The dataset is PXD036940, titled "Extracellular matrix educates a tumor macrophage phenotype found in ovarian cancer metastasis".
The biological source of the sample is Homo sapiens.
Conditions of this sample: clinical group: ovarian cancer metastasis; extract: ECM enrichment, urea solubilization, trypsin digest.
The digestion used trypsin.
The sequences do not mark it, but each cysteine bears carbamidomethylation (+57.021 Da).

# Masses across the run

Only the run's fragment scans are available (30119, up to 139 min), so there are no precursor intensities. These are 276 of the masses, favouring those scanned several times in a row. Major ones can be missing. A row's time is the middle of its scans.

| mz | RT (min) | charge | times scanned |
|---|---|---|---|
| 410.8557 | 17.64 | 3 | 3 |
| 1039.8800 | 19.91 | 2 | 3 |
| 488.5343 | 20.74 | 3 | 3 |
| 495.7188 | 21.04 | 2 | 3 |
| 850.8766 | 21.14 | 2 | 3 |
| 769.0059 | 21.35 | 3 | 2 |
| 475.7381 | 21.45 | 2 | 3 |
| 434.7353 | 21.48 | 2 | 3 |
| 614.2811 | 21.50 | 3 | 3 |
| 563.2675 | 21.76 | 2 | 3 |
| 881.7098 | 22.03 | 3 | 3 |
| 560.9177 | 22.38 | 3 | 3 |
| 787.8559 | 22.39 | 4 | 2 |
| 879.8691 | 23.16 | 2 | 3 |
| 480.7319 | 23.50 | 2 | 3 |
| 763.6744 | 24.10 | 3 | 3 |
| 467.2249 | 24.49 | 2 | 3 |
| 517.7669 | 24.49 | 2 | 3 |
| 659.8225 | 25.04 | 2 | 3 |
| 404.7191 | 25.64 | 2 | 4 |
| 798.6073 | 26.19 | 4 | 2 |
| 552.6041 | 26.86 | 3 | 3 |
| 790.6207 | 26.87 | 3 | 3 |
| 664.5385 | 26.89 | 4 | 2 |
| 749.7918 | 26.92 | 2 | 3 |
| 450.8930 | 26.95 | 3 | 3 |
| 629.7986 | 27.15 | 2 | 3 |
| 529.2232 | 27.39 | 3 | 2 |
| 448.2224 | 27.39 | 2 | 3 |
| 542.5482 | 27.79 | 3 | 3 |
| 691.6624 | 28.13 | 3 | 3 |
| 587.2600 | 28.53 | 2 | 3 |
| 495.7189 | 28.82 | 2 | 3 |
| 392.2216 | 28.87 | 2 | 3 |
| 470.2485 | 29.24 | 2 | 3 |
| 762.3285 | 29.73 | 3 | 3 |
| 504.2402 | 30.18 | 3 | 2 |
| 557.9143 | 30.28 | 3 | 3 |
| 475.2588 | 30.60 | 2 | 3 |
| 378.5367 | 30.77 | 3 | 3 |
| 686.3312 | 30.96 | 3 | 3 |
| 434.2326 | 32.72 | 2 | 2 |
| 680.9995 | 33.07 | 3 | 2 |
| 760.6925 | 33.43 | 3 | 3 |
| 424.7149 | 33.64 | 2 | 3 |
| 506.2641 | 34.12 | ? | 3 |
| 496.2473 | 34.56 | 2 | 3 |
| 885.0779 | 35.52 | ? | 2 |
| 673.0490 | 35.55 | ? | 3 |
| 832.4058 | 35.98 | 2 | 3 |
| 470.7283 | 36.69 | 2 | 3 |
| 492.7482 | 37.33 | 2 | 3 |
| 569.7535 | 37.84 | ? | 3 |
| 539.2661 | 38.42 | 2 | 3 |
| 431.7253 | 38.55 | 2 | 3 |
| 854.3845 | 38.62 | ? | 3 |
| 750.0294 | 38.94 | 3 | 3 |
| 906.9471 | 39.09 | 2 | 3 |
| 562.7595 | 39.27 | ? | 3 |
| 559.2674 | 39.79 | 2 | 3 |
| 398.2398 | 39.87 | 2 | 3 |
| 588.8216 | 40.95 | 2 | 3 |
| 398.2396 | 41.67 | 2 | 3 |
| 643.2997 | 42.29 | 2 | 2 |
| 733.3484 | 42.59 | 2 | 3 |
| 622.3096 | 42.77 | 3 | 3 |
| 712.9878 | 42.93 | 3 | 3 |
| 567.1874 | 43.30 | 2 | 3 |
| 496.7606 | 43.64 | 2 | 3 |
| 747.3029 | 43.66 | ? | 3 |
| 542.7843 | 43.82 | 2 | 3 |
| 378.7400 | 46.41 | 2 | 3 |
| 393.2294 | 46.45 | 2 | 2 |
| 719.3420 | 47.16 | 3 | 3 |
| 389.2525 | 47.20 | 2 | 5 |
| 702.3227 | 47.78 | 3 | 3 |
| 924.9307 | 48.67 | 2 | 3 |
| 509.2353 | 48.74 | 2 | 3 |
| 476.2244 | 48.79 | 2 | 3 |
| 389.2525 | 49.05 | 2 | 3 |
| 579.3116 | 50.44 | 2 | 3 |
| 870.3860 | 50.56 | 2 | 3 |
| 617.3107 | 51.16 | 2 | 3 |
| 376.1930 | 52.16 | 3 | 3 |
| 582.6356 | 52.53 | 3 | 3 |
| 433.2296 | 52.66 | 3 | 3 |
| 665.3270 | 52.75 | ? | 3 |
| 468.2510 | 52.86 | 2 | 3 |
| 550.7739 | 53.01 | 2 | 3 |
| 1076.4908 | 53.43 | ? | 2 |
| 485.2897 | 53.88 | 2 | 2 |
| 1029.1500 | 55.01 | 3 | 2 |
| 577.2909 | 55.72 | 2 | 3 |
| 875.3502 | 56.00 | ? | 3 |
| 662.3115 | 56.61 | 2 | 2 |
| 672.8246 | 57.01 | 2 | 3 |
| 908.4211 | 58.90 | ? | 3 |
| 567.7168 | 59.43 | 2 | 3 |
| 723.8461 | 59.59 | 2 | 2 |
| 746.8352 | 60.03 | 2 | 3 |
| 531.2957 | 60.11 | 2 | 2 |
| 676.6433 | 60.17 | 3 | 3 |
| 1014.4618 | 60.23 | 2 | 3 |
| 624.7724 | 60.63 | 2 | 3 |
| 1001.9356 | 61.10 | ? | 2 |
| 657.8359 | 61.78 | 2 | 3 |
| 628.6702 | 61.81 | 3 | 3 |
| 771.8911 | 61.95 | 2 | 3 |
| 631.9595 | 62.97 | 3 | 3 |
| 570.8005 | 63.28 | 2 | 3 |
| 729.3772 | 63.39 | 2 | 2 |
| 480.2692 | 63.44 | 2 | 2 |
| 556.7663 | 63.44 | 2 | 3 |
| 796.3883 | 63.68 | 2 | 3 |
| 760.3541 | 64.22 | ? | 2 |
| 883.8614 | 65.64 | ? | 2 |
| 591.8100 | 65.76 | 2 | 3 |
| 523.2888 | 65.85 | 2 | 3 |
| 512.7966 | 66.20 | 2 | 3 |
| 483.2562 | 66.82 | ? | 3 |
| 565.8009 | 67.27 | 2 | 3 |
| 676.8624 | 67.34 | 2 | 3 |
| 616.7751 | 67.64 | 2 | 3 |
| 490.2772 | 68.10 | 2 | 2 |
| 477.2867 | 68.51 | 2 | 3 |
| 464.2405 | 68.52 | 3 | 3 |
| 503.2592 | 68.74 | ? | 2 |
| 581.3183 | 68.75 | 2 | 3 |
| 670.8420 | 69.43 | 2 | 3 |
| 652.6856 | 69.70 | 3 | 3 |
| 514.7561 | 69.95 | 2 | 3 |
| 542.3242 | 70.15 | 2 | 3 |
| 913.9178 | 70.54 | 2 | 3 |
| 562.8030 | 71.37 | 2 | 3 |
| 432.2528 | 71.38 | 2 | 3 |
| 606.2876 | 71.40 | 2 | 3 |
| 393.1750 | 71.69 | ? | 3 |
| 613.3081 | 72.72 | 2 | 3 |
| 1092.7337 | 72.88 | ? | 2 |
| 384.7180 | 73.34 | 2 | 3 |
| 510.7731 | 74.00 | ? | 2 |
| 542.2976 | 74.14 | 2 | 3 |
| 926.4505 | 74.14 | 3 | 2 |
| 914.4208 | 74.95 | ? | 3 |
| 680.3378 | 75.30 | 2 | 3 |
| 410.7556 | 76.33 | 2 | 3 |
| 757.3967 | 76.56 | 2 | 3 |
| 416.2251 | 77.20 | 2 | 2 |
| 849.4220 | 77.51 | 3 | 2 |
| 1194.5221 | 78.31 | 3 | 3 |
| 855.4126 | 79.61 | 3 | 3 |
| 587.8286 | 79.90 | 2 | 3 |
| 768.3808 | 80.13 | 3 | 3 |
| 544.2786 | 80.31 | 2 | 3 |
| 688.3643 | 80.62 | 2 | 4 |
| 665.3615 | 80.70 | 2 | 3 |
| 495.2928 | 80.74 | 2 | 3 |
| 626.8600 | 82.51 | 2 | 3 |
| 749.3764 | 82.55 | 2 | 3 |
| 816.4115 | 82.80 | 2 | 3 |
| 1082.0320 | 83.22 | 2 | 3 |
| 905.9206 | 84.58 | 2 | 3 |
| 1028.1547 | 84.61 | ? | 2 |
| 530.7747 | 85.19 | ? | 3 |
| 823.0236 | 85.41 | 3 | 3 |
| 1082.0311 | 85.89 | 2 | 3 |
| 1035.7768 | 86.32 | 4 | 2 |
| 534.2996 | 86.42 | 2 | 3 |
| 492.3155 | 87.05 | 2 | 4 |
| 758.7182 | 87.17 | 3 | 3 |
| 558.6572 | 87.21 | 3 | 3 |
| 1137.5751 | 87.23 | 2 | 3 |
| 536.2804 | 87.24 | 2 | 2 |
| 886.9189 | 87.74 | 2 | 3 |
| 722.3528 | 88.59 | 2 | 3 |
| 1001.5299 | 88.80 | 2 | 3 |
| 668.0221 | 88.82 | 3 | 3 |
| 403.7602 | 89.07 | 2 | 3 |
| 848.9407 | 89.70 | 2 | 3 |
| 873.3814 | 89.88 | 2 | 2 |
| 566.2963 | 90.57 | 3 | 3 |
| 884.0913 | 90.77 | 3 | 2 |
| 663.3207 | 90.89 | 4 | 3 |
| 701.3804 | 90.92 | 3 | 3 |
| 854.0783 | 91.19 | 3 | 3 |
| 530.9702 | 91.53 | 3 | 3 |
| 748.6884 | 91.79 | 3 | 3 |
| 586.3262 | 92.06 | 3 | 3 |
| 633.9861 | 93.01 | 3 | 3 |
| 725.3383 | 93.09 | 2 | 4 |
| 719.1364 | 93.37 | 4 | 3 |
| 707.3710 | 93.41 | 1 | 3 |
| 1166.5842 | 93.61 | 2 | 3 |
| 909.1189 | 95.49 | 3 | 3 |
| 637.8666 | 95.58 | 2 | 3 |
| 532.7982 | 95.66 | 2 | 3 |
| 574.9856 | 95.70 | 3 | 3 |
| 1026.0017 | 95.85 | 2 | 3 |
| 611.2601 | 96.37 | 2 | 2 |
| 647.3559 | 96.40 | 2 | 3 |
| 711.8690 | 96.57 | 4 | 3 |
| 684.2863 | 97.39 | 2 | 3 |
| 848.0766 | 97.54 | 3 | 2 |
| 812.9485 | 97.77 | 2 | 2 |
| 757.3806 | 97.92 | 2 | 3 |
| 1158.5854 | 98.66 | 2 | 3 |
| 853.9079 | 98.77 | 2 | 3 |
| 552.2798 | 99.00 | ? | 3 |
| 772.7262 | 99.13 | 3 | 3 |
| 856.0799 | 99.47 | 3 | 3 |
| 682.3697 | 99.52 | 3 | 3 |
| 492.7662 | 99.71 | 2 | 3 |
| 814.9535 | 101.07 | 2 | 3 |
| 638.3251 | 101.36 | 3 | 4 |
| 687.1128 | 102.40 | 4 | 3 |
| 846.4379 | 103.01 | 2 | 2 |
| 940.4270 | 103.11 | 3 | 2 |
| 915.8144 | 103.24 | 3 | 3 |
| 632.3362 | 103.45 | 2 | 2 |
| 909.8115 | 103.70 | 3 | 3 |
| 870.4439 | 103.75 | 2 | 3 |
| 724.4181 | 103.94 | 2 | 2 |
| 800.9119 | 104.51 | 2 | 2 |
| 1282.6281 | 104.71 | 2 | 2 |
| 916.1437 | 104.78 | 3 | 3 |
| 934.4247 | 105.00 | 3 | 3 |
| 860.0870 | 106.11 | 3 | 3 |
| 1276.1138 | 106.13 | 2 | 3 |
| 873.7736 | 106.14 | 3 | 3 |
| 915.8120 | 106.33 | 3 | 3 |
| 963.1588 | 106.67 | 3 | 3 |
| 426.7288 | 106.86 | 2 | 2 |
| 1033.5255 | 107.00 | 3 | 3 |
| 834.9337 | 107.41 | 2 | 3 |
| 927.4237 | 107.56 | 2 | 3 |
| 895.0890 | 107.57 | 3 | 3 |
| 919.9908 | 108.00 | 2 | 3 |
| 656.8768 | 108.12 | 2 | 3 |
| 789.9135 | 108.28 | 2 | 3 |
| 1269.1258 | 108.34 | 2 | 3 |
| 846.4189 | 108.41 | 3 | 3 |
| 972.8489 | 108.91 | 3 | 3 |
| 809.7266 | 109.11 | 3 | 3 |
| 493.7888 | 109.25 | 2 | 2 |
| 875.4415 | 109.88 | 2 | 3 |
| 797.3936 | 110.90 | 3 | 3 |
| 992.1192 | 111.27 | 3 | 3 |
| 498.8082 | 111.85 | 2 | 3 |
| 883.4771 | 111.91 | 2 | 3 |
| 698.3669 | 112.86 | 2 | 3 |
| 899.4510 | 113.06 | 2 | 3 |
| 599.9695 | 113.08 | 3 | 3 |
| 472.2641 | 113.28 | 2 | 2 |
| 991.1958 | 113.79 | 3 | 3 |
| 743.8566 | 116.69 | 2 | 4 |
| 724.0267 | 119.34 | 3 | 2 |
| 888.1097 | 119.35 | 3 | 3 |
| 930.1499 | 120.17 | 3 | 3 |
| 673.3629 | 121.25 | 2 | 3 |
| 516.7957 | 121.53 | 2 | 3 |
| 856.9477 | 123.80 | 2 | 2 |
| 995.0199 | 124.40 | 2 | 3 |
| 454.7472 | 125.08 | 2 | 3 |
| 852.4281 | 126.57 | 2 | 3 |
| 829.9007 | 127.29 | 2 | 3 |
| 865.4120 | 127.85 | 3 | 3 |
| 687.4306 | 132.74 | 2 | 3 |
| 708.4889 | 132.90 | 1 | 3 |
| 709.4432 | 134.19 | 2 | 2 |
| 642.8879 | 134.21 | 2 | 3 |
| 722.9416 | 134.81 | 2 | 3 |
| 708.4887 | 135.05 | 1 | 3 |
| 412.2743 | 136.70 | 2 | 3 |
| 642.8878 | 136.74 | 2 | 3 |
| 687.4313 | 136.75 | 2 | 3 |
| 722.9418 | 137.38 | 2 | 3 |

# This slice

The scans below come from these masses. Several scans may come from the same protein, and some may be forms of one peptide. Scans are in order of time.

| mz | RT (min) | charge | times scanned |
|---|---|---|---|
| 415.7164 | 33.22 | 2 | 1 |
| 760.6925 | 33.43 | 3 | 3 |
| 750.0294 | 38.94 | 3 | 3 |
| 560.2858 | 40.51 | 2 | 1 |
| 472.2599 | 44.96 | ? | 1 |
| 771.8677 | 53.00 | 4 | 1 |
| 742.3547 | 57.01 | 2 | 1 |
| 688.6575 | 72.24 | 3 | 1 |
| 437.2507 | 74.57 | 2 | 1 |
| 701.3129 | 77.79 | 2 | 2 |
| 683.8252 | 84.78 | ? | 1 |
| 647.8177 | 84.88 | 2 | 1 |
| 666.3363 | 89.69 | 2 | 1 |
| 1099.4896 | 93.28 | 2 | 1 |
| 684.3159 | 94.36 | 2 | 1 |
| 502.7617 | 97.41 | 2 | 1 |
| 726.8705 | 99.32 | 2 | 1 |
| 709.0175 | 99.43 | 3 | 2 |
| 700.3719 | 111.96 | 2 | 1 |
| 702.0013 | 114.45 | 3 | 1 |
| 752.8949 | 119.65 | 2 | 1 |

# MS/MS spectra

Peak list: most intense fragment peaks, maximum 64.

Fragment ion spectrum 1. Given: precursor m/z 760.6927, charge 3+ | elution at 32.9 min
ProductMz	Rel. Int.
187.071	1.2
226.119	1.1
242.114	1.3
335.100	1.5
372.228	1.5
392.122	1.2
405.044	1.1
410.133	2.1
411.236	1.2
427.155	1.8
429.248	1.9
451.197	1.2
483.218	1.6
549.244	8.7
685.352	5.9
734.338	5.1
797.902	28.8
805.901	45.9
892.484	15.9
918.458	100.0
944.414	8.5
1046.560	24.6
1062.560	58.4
Matches:
1. GENGSPGAP(ox)GAP(ox)GHP(ox)GPP(ox)GPVGPAGK | very weak
2. GENGSP(ox)GAPGAP(ox)GHP(ox)GPP(ox)GPVGPAGK | very weak
The doubt is over which residue is modified.
Fragment matches (best match):
918.458	y21^2
1062.560	y12
805.901	y18^2
892.484	y10
549.244	int(P(ox)GAP(ox)GH)
685.352	y15^2
429.248	y5
427.155	b5-H2O
372.228	y4
242.114	int(GSP)
187.071	b2
226.119	int(PGA)

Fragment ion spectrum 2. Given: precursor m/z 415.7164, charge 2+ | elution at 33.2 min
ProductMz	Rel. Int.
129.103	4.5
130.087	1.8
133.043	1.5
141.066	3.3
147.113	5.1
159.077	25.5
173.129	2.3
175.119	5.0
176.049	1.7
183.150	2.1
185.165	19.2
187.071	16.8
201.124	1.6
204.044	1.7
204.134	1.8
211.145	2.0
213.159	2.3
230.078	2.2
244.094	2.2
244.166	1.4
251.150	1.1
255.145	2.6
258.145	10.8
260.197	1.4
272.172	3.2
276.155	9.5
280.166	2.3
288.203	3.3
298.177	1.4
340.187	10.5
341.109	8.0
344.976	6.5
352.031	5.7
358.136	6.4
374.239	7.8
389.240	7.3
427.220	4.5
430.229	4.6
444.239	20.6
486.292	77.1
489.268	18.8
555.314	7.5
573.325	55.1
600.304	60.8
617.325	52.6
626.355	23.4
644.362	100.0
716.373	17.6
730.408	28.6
Matches:
1. DAASPLEK | very strong
Fragment matches:
644.362	y6
486.292	y4
573.325	y5
159.077	a2
626.355	y6-H2O
187.071	b2
258.145	y2-H2O
340.187	int(PLE)
276.155	y2
555.314	y5-H2O
389.240	y3
147.113	y1
427.220	int(SPLE)
129.103	y1-H2O
280.166	int(SPL-H2O)
183.150	int(PL-CO)
211.145	int(PL)
130.087	y1-NH3
298.177	int(SPL)

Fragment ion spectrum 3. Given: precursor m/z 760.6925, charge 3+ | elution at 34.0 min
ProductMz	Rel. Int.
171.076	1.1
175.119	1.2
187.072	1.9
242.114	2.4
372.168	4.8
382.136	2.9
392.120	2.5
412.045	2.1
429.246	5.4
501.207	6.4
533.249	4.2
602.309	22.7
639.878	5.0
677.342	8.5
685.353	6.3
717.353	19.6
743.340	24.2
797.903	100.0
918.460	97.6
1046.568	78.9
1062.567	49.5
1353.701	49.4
Matches:
1. GENGSP(ox)GAP(ox)GAP(ox)GHP(ox)GPPGPVGPAGK | very weak
2. GENGSP(ox)GAP(ox)GAP(ox)GHPGPP(ox)GPVGPAGK | very weak
3. GENGSP(ox)GAP(ox)GAPGHP(ox)GPP(ox)GPVGPAGK | very weak
The doubt is over which residue is modified.
Fragment matches (best match):
797.903	y18^2
918.460	y21^2
1046.568	y12
1353.701	y15
677.342	y15^2
429.246	y5
242.114	int(P(ox)GA)
187.072	b2
171.076	int(P(ox)G)

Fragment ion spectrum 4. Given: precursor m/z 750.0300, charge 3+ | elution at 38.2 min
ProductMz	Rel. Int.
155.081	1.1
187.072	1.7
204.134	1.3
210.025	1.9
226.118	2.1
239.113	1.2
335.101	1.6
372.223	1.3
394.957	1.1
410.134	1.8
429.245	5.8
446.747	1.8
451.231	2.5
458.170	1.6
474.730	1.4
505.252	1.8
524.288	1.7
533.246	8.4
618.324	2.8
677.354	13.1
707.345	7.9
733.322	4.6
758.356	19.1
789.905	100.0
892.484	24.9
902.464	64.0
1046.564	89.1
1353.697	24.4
Matches:
1. GENGSPGAPGAP(ox)GHPGPP(ox)GPVGPAGK | very weak
Fragment matches:
789.905	y18^2
1046.564	y12
902.464	y21^2
892.484	y10
1353.697	y15
677.354	y15^2
533.246	int(PGAP(ox)GH)
429.245	y5
451.231	int(PGAPGA)
226.118	int(PGA)
446.747	y10^2
187.072	b2
204.134	y2
372.223	y4
155.081	int(PG)

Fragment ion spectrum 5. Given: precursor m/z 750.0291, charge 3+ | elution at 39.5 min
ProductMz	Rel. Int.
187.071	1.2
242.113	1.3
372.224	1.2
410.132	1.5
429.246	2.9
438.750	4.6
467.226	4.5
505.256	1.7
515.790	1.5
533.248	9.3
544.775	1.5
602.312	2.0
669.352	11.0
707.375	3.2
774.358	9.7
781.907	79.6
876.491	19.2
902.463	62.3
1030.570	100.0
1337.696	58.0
Matches:
1. GENGSP(ox)GAPGAP(ox)GHPGPPGPVGPAGK | very weak
Fragment matches:
1030.570	y12
781.907	y18^2
902.463	y21^2
1337.696	y15
876.491	y10
669.352	y15^2
533.248	int(PGAP(ox)GH)
438.750	y10^2
467.226	int(P(ox)GAPGA)
429.246	y5
515.790	y12^2
242.113	int(P(ox)GA)
372.224	y4
187.071	b2

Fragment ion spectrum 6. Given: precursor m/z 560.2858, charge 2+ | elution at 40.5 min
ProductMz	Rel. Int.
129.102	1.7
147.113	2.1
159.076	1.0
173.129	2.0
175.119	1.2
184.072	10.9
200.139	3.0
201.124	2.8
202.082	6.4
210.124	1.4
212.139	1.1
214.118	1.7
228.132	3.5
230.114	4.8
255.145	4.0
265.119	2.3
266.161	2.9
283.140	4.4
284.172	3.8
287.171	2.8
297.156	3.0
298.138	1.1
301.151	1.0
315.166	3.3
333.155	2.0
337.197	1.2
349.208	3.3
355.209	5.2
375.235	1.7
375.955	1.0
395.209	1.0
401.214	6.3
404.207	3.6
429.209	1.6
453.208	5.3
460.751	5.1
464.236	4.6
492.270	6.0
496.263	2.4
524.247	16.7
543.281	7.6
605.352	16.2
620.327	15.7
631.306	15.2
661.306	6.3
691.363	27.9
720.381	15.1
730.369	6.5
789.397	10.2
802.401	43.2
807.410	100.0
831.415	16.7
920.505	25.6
Matches:
1. (carb)-GTVQAGVDTTK | strong
Fragment matches:
802.401	y8-NH3
691.363	y7
620.327	y6
184.072	b2-H2O
202.082	b2
401.214	y8-H2O^2
464.236	y4
283.140	b3-H2O
228.132	int(AGV)
349.208	y3
147.113	y1
129.102	y1-H2O
429.209	b4
301.151	b3

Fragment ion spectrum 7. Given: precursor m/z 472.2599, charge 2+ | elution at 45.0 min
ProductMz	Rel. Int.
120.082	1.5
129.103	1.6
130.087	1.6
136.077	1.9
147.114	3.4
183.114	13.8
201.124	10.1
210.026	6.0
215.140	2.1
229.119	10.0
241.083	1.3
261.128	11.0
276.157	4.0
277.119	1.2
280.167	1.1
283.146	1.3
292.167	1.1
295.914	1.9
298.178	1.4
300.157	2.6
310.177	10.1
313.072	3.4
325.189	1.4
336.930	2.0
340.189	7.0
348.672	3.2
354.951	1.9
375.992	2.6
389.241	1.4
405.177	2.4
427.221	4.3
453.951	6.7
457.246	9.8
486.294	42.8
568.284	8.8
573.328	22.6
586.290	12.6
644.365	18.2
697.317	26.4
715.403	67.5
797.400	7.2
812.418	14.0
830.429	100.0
Against scan 2, this peptide measures about 113.09 Da heavier. Recurring here: scan 2's y1, y2, y3, y4, y5 and y6. Shifted by that mass: that scan's b2 to 300.157 (b3 here).
Matches:
1. IDAASPLEK | very strong
Fragment matches:
830.429	y8
715.403	y7
486.294	y4
573.328	y5
644.365	y6
812.418	y8-H2O
201.124	a2
229.119	b2
340.189	int(PLE)
427.221	int(SPLE)
276.157	y2
147.114	y1
300.157	b3
129.103	y1-H2O
130.087	y1-NH3
298.178	int(SPL)
389.241	y3
280.167	int(SPL-H2O)

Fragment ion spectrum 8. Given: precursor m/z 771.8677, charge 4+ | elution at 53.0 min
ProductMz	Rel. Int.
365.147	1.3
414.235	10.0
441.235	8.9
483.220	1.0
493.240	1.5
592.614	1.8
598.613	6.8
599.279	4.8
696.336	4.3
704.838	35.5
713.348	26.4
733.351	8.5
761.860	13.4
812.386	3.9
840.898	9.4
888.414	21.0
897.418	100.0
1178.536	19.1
Matches:
1. GDTGPP(ox)GPQGLQGLP(ox)GTGGPP(ox)GENGKP(ox)GEP(ox)GPK | very weak
Fragment matches:
897.418	y19^2
704.838	y14^2
713.348	y7
888.414	y19-H2O^2
1178.536	b13
761.860	y16^2
414.235	y4
840.898	y18^2
733.351	y15^2
598.613	y19^3
599.279	int(P(ox)GENGK)
696.336	y14-NH3^2
812.386	y17^2
493.240	int(PP(ox)GPQ)
483.220	int(P(ox)GTGGP)

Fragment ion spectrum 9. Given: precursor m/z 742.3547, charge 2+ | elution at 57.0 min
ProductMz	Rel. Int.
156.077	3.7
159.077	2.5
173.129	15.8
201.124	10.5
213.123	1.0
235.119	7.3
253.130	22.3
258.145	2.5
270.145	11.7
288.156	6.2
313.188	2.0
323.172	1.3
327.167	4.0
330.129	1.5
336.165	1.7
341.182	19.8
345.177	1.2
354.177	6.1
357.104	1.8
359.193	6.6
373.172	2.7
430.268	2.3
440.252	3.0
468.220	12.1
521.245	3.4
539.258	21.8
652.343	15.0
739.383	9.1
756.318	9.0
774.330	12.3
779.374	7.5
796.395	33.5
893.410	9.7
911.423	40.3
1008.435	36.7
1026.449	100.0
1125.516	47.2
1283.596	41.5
Matches: unassigned

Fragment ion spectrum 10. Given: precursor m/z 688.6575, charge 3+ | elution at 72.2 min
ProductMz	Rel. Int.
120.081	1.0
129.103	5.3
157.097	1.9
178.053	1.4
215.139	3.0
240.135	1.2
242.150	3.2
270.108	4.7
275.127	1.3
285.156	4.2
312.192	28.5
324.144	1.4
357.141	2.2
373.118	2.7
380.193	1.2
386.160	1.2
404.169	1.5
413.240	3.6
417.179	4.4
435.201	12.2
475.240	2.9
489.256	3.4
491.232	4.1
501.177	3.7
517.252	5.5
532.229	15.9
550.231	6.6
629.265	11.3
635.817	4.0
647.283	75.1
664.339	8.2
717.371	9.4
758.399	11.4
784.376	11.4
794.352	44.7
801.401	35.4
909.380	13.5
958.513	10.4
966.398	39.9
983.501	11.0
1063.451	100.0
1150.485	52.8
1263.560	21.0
Matches:
1. (carb)-IQLEHHISPGDFPDCQK | strong
Fragment matches:
1063.451	y9
647.283	y5
1150.485	y10
794.352	y6
966.398	y8
801.401	b6
1263.560	y11
532.229	y9^2
909.380	y7
435.201	y3
784.376	b6-NH3
629.265	y5-H2O
983.501	b8-H2O
664.339	b5
550.231	y4
517.252	int(LEHH)
129.103	a1
270.108	int(PGD)
417.179	int(PGDF)
285.156	b2
635.817	b11^2
501.177	int(PDCQ)
242.150	int(QL)
475.240	int(HHIS)
373.118	int(PDC)
357.141	int(SPGD)
157.097	b1
404.169	int(EHH)
324.144	y5^2
275.127	int(HH)
386.160	int(EHH-H2O)
380.193	int(LEH)
120.081	immonium F

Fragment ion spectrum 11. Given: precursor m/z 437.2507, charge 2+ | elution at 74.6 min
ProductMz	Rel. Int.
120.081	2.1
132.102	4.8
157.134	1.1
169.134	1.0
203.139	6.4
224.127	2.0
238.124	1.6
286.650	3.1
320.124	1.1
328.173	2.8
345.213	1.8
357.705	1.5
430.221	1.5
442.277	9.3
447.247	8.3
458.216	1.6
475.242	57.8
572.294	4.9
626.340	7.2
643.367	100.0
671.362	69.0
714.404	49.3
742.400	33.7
Matches:
1. RNGFPVAL | very strong
Fragment matches:
643.367	a6
671.362	b6
475.242	b4
714.404	a7
742.400	b7
447.247	a4
203.139	y2
572.294	b5
132.102	y1
286.650	b5^2
328.173	b3
120.081	immonium F
238.124	b4^2
458.216	b4-NH3

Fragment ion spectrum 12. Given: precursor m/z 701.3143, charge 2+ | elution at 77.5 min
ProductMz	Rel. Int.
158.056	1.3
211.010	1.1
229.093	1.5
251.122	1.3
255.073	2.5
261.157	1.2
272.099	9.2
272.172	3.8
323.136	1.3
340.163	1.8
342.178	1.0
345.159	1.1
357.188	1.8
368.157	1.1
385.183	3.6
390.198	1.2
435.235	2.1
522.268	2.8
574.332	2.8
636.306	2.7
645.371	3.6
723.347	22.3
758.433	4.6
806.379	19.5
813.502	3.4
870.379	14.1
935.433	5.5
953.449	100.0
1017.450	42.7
Matches:
1. (carb)-NNIFM(ox)SNSYPR | strong
Fragment matches:
953.449	y8-CH4SO
1017.450	y8
723.347	y6
806.379	y7-CH4SO
870.379	y7
272.099	b2
272.172	y2
385.183	b3
522.268	y4
636.306	y5
255.073	b2-NH3
435.235	y3
357.188	a3
158.056	b1
368.157	b3-NH3

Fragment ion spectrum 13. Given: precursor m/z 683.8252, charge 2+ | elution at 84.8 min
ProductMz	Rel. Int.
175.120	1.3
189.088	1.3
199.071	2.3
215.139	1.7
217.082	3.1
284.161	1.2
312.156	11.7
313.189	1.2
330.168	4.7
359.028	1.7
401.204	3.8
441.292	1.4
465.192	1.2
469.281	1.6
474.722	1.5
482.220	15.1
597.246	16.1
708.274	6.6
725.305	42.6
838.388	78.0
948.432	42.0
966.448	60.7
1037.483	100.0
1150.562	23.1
Matches:
1. DTLAQLQDCFR | very strong
Fragment matches:
1037.483	y8
838.388	y6
966.448	y7
725.305	y5
948.432	y7-H2O
1150.562	y9
597.246	y4
482.220	y3
312.156	b3-H2O
708.274	y5-NH3
330.168	b3
401.204	b4
217.082	b2
199.071	b2-H2O
215.139	int(TL)
474.722	y7-H2O^2
175.120	y1
189.088	a2
465.192	y3-NH3
313.189	int(LAQ)

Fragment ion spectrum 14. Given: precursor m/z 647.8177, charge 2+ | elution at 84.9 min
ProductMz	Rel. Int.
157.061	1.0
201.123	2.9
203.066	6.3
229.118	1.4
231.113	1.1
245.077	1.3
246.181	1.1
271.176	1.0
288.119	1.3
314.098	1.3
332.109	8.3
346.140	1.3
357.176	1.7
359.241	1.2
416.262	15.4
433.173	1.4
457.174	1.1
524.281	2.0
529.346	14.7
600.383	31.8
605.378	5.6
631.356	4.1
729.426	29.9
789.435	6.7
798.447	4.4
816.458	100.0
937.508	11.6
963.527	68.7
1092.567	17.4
Matches:
1. SDEFSEAIGALR | very strong
Fragment matches:
816.458	y8
963.527	y9
600.383	y6
729.426	y7
1092.567	y10
416.262	y4
529.346	y5
332.109	b3
203.066	b2
798.447	y8-H2O
245.077	int(DE)
288.119	int(SEA)
314.098	b3-H2O
359.241	y3
271.176	y2-NH3

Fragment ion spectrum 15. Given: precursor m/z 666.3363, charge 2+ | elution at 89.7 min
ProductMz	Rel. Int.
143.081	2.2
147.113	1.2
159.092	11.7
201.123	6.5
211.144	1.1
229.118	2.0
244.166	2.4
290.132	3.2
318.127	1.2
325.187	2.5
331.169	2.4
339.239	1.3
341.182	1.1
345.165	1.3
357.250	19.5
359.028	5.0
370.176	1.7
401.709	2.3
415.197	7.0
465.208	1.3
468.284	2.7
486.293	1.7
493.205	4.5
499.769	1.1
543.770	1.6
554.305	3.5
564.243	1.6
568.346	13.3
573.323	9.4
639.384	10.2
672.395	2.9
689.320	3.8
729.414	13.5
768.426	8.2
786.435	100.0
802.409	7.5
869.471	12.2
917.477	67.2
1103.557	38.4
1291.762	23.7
Matches:
1. DIWMGGVSEPLK | very strong
Fragment matches:
786.435	y8
917.477	y9
1103.557	y10
357.250	y3
729.414	y7
159.092	immonium W
573.323	y5
768.426	y8-H2O
415.197	b3
201.123	a2
290.132	int(WM-CO)
672.395	y6
468.284	y4-H2O
229.118	b2
486.293	y4
543.770	y10-NH3^2
339.239	y3-H2O
318.127	int(WM)
147.113	y1
211.144	int(PL)

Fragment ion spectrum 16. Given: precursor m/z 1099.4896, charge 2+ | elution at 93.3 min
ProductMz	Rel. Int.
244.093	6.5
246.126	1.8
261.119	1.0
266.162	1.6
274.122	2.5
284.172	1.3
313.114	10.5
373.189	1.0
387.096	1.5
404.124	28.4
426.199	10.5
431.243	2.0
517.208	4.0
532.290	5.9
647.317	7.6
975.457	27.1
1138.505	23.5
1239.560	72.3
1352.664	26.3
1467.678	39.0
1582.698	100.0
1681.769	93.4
Matches:
1. DQCIVDDITYNVN(deam)DTFHK | moderate
2. DQCIVDDITYN(deam)VNDTFHK | very weak
The doubt is over which residue is modified.
Fragment matches (best match):
1582.698	y13
1681.769	y14
1239.560	y10
1467.678	y12
404.124	b3
975.457	y8
1352.664	y11
1138.505	y9
647.317	y5
244.093	b2
532.290	y4
517.208	b4
274.122	int(CI)
431.243	y3
246.126	int(CI-CO)
266.162	y2-H2O
387.096	b3-NH3
284.172	y2
373.189	int(CIV)

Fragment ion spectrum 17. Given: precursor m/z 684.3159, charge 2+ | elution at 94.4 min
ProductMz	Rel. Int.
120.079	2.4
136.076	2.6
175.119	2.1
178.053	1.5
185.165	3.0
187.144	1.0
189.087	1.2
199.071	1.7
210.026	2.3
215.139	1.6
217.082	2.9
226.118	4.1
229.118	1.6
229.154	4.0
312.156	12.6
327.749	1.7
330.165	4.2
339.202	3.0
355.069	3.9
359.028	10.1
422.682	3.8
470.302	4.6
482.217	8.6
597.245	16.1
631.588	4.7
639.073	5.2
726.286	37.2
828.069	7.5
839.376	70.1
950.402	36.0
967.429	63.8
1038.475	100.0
Compared with scan 13, this peptide measures about 0.98 Da heavier. Recurring here: scan 13's b2, b3, y1, y3 and y4. Moved by the same mass: that scan's y5 to 726.286, y6 to 839.376, y7 to 967.429, y8 to 1038.475.
Matches:
1. DTLAQLQ(deam)DCFR | very strong
Fragment matches:
1038.475	y8
839.376	y6
967.429	y7
726.286	y5
950.402	y7-NH3
597.245	y4
312.156	b3-H2O
482.217	y3
330.165	b3
217.082	b2
120.079	immonium F
175.119	y1
199.071	b2-H2O
215.139	int(TL)
189.087	a2
187.144	int(TL-CO)

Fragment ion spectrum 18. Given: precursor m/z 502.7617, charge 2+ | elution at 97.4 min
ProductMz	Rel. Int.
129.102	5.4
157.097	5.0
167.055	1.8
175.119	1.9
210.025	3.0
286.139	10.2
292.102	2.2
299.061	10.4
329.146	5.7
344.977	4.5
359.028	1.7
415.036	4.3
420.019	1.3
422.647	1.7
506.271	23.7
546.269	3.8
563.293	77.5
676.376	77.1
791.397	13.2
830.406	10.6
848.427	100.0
Matches:
1. (carb)-LGDLGPSFR | strong
Fragment matches:
848.427	y8
563.293	y5
676.376	y6
506.271	y4
791.397	y7
830.406	b8
286.139	int(GDL)
329.146	b3
129.102	a1
157.097	b1
546.269	y5-NH3
175.119	y1

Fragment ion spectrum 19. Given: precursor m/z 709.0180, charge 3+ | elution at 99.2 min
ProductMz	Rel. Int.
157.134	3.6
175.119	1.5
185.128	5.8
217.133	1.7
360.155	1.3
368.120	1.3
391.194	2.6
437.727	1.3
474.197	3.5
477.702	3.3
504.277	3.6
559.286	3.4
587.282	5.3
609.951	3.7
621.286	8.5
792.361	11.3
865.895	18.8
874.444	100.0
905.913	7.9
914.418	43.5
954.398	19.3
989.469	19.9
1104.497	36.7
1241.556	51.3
Matches:
1. ALLPFDNLHDDPCLLTN(deam)R | strong
Fragment matches:
874.444	y7
1241.556	y10
914.418	y15^2
1104.497	y9
989.469	y8
865.895	y14^2
792.361	y13^2
621.286	y10^2
905.913	y15-NH3^2
185.128	b2
587.282	int(PFDNL)
609.951	y15^3
504.277	y4
157.134	a2
474.197	int(PFDN)
391.194	y3
175.119	y1
437.727	y7^2
360.155	int(PFD)
368.120	int(HDD)

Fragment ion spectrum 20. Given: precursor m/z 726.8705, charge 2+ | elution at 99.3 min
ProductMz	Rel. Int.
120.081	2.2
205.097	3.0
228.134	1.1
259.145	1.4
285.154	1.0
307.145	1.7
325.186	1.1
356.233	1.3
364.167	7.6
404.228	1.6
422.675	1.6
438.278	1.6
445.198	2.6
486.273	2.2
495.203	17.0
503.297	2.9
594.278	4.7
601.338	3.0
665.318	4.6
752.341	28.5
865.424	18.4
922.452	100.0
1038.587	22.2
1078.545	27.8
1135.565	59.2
Matches:
1. FGLGGVGLSAVMGCK | very strong
Fragment matches:
922.452	y9
1135.565	y12
752.341	y7
1078.545	y11
865.424	y8
495.203	y4
364.167	y3
594.278	y5
665.318	y6
205.097	b2
120.081	immonium F
307.145	y2
228.134	int(GLG)
285.154	int(GLGG)

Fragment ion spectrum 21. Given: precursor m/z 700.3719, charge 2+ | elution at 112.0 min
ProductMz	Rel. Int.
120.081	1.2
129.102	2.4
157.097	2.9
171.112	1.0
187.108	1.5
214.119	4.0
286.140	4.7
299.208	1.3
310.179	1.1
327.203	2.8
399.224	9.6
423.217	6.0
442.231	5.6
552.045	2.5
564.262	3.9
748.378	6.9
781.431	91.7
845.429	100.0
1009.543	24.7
Matches:
1. (carb)-IGLDLPALNM(ox)QR | strong
Fragment matches:
845.429	y7
781.431	y7-CH4SO
1009.543	y9-CH4SO
399.224	int(GLDL)
748.378	y6
423.217	y7^2
442.231	b4
286.140	int(GLD)
214.119	b2
564.262	y4
157.097	b1
327.203	b3
129.102	a1
299.208	a3
171.112	int(GL)

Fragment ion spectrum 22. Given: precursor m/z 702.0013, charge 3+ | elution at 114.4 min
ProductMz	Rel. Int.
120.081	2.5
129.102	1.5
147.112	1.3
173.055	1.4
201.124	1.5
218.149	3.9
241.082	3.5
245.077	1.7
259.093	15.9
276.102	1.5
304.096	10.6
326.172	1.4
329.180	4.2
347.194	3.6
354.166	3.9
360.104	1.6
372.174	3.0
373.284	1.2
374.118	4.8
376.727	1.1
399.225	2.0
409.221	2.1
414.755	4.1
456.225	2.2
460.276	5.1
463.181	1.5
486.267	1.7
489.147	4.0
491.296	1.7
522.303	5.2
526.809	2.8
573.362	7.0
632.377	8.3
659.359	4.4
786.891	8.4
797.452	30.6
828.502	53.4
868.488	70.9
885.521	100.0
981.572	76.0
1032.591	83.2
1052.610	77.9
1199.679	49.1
Matches:
1. DGMLDDEEFALASHLIEAK | very strong
Fragment matches:
1052.610	y10
981.572	y9
868.488	y8
1199.679	y11
797.452	y7
259.093	int(EE)
304.096	b3
786.891	y14^2
573.362	y5
460.276	y4
374.118	int(DEE)
329.180	y3-H2O
489.147	int(DDEE)
218.149	y2
347.194	y3
241.082	int(EE-H2O)
526.809	y10^2
120.081	immonium F
409.221	int(LASH)
399.225	y7^2
245.077	int(DE)
360.104	int(DDE)
201.124	y2-NH3
129.102	y1-H2O
276.102	a3
173.055	b2
147.112	y1

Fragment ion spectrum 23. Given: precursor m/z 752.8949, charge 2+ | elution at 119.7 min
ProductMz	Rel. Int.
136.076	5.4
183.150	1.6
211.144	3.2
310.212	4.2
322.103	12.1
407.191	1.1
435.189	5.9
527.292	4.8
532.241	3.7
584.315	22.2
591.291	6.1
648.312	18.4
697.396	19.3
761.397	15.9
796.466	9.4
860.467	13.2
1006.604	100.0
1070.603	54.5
Matches:
1. (carb)-DYLPLVLGPTAM(ox)R | weak
2. (carb)-DYLPLVLGP(ox)TAMR | very weak
The doubt is over which residue is modified.
Fragment matches (best match):
1006.604	y10-CH4SO
1070.603	y10
584.315	y6-CH4SO
697.396	y7-CH4SO
648.312	y6
761.397	y7
860.467	y8
322.103	b2
796.466	y8-CH4SO
591.291	y5
435.189	b3
136.076	immonium Y
527.292	y10-NH3^2
310.212	int(PLV)
532.241	b4
211.144	int(LP)
183.150	int(LP-CO)
407.191	a3

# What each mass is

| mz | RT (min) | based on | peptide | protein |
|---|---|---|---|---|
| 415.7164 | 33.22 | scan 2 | DAASPLEK | ADH1B (or a close relative) |
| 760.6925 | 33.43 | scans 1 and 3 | GENGSPGAP(ox)GAP(ox)GHP(ox)GPP(ox)GPVGPAGK (only a guess) | COL3A1, if the peptide is right |
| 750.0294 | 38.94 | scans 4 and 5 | GENGSP(ox)GAPGAP(ox)GHPGPPGPVGPAGK (only a guess) | COL3A1, if the peptide is right |
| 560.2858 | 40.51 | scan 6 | (carb)-GTVQAGVDTTK | PLIN4 |
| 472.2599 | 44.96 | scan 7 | IDAASPLEK | ADH1B (or a close relative) |
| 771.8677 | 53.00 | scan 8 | GDTGPP(ox)GPQGLQGLP(ox)GTGGPP(ox)GENGKP(ox)GEP(ox)GPK (only a guess) | COL3A1, if the peptide is right |
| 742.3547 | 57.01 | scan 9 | unknown | - |
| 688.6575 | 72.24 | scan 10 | (carb)-IQLEHHISPGDFPDCQK | EHD2 |
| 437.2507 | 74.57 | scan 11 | RNGFPVAL | MPO |
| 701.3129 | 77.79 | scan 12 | (carb)-NNIFM(ox)SNSYPR | MPO |
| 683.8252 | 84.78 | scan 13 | DTLAQLQDCFR | PLIN4 |
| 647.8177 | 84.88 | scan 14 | SDEFSEAIGALR | EHD2 |
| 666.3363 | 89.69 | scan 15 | DIWMGGVSEPLK | MPO |
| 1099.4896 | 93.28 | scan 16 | DQCIVDDITYNVN(deam)DTFHK (site uncertain) | FN1 |
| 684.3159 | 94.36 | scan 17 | DTLAQLQ(deam)DCFR | PLIN4 |
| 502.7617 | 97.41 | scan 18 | (carb)-LGDLGPSFR | PLIN4 |
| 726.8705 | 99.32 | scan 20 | FGLGGVGLSAVMGCK | ADH1B (or a close relative) |
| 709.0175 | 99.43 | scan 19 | ALLPFDNLHDDPCLLTN(deam)R | MPO (or a close relative) |
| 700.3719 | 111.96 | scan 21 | (carb)-IGLDLPALNM(ox)QR | MPO |
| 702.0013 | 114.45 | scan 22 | DGMLDDEEFALASHLIEAK | EHD2 |
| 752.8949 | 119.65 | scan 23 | (carb)-DYLPLVLGPTAM(ox)R (site uncertain) | MPO |

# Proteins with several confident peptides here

- Scans 2, 7 and 20: 3 peptides of All-trans-retinol dehydrogenase [NAD(+)] ADH1B (ADH1B, P00325). These scans cover residues 161-169 and 199-213 of its 375 residues. Each could also come from a close relative.
- Scans 6, 13, 17 and 18: 3 peptides of Perilipin-4 (PLIN4, Q96Q06). These scans cover residues 185-195, 1195-1203 and 1223-1233 of its 1371 residues.
- Scans 10, 14 and 22: 3 peptides of EH domain-containing protein 2 (EHD2, Q9NZN4). These scans cover residues 197-208, 342-358 and 498-516 of its 543 residues.
- Scans 11, 12, 15, 19, 21 and 23: 6 peptides of Myeloperoxidase (MPO, P05164). These scans cover residues 219-226, 375-392, 461-473, 579-590, 641-652 and 715-725 of its 745 residues. 1 of the peptides could also come from a close relative.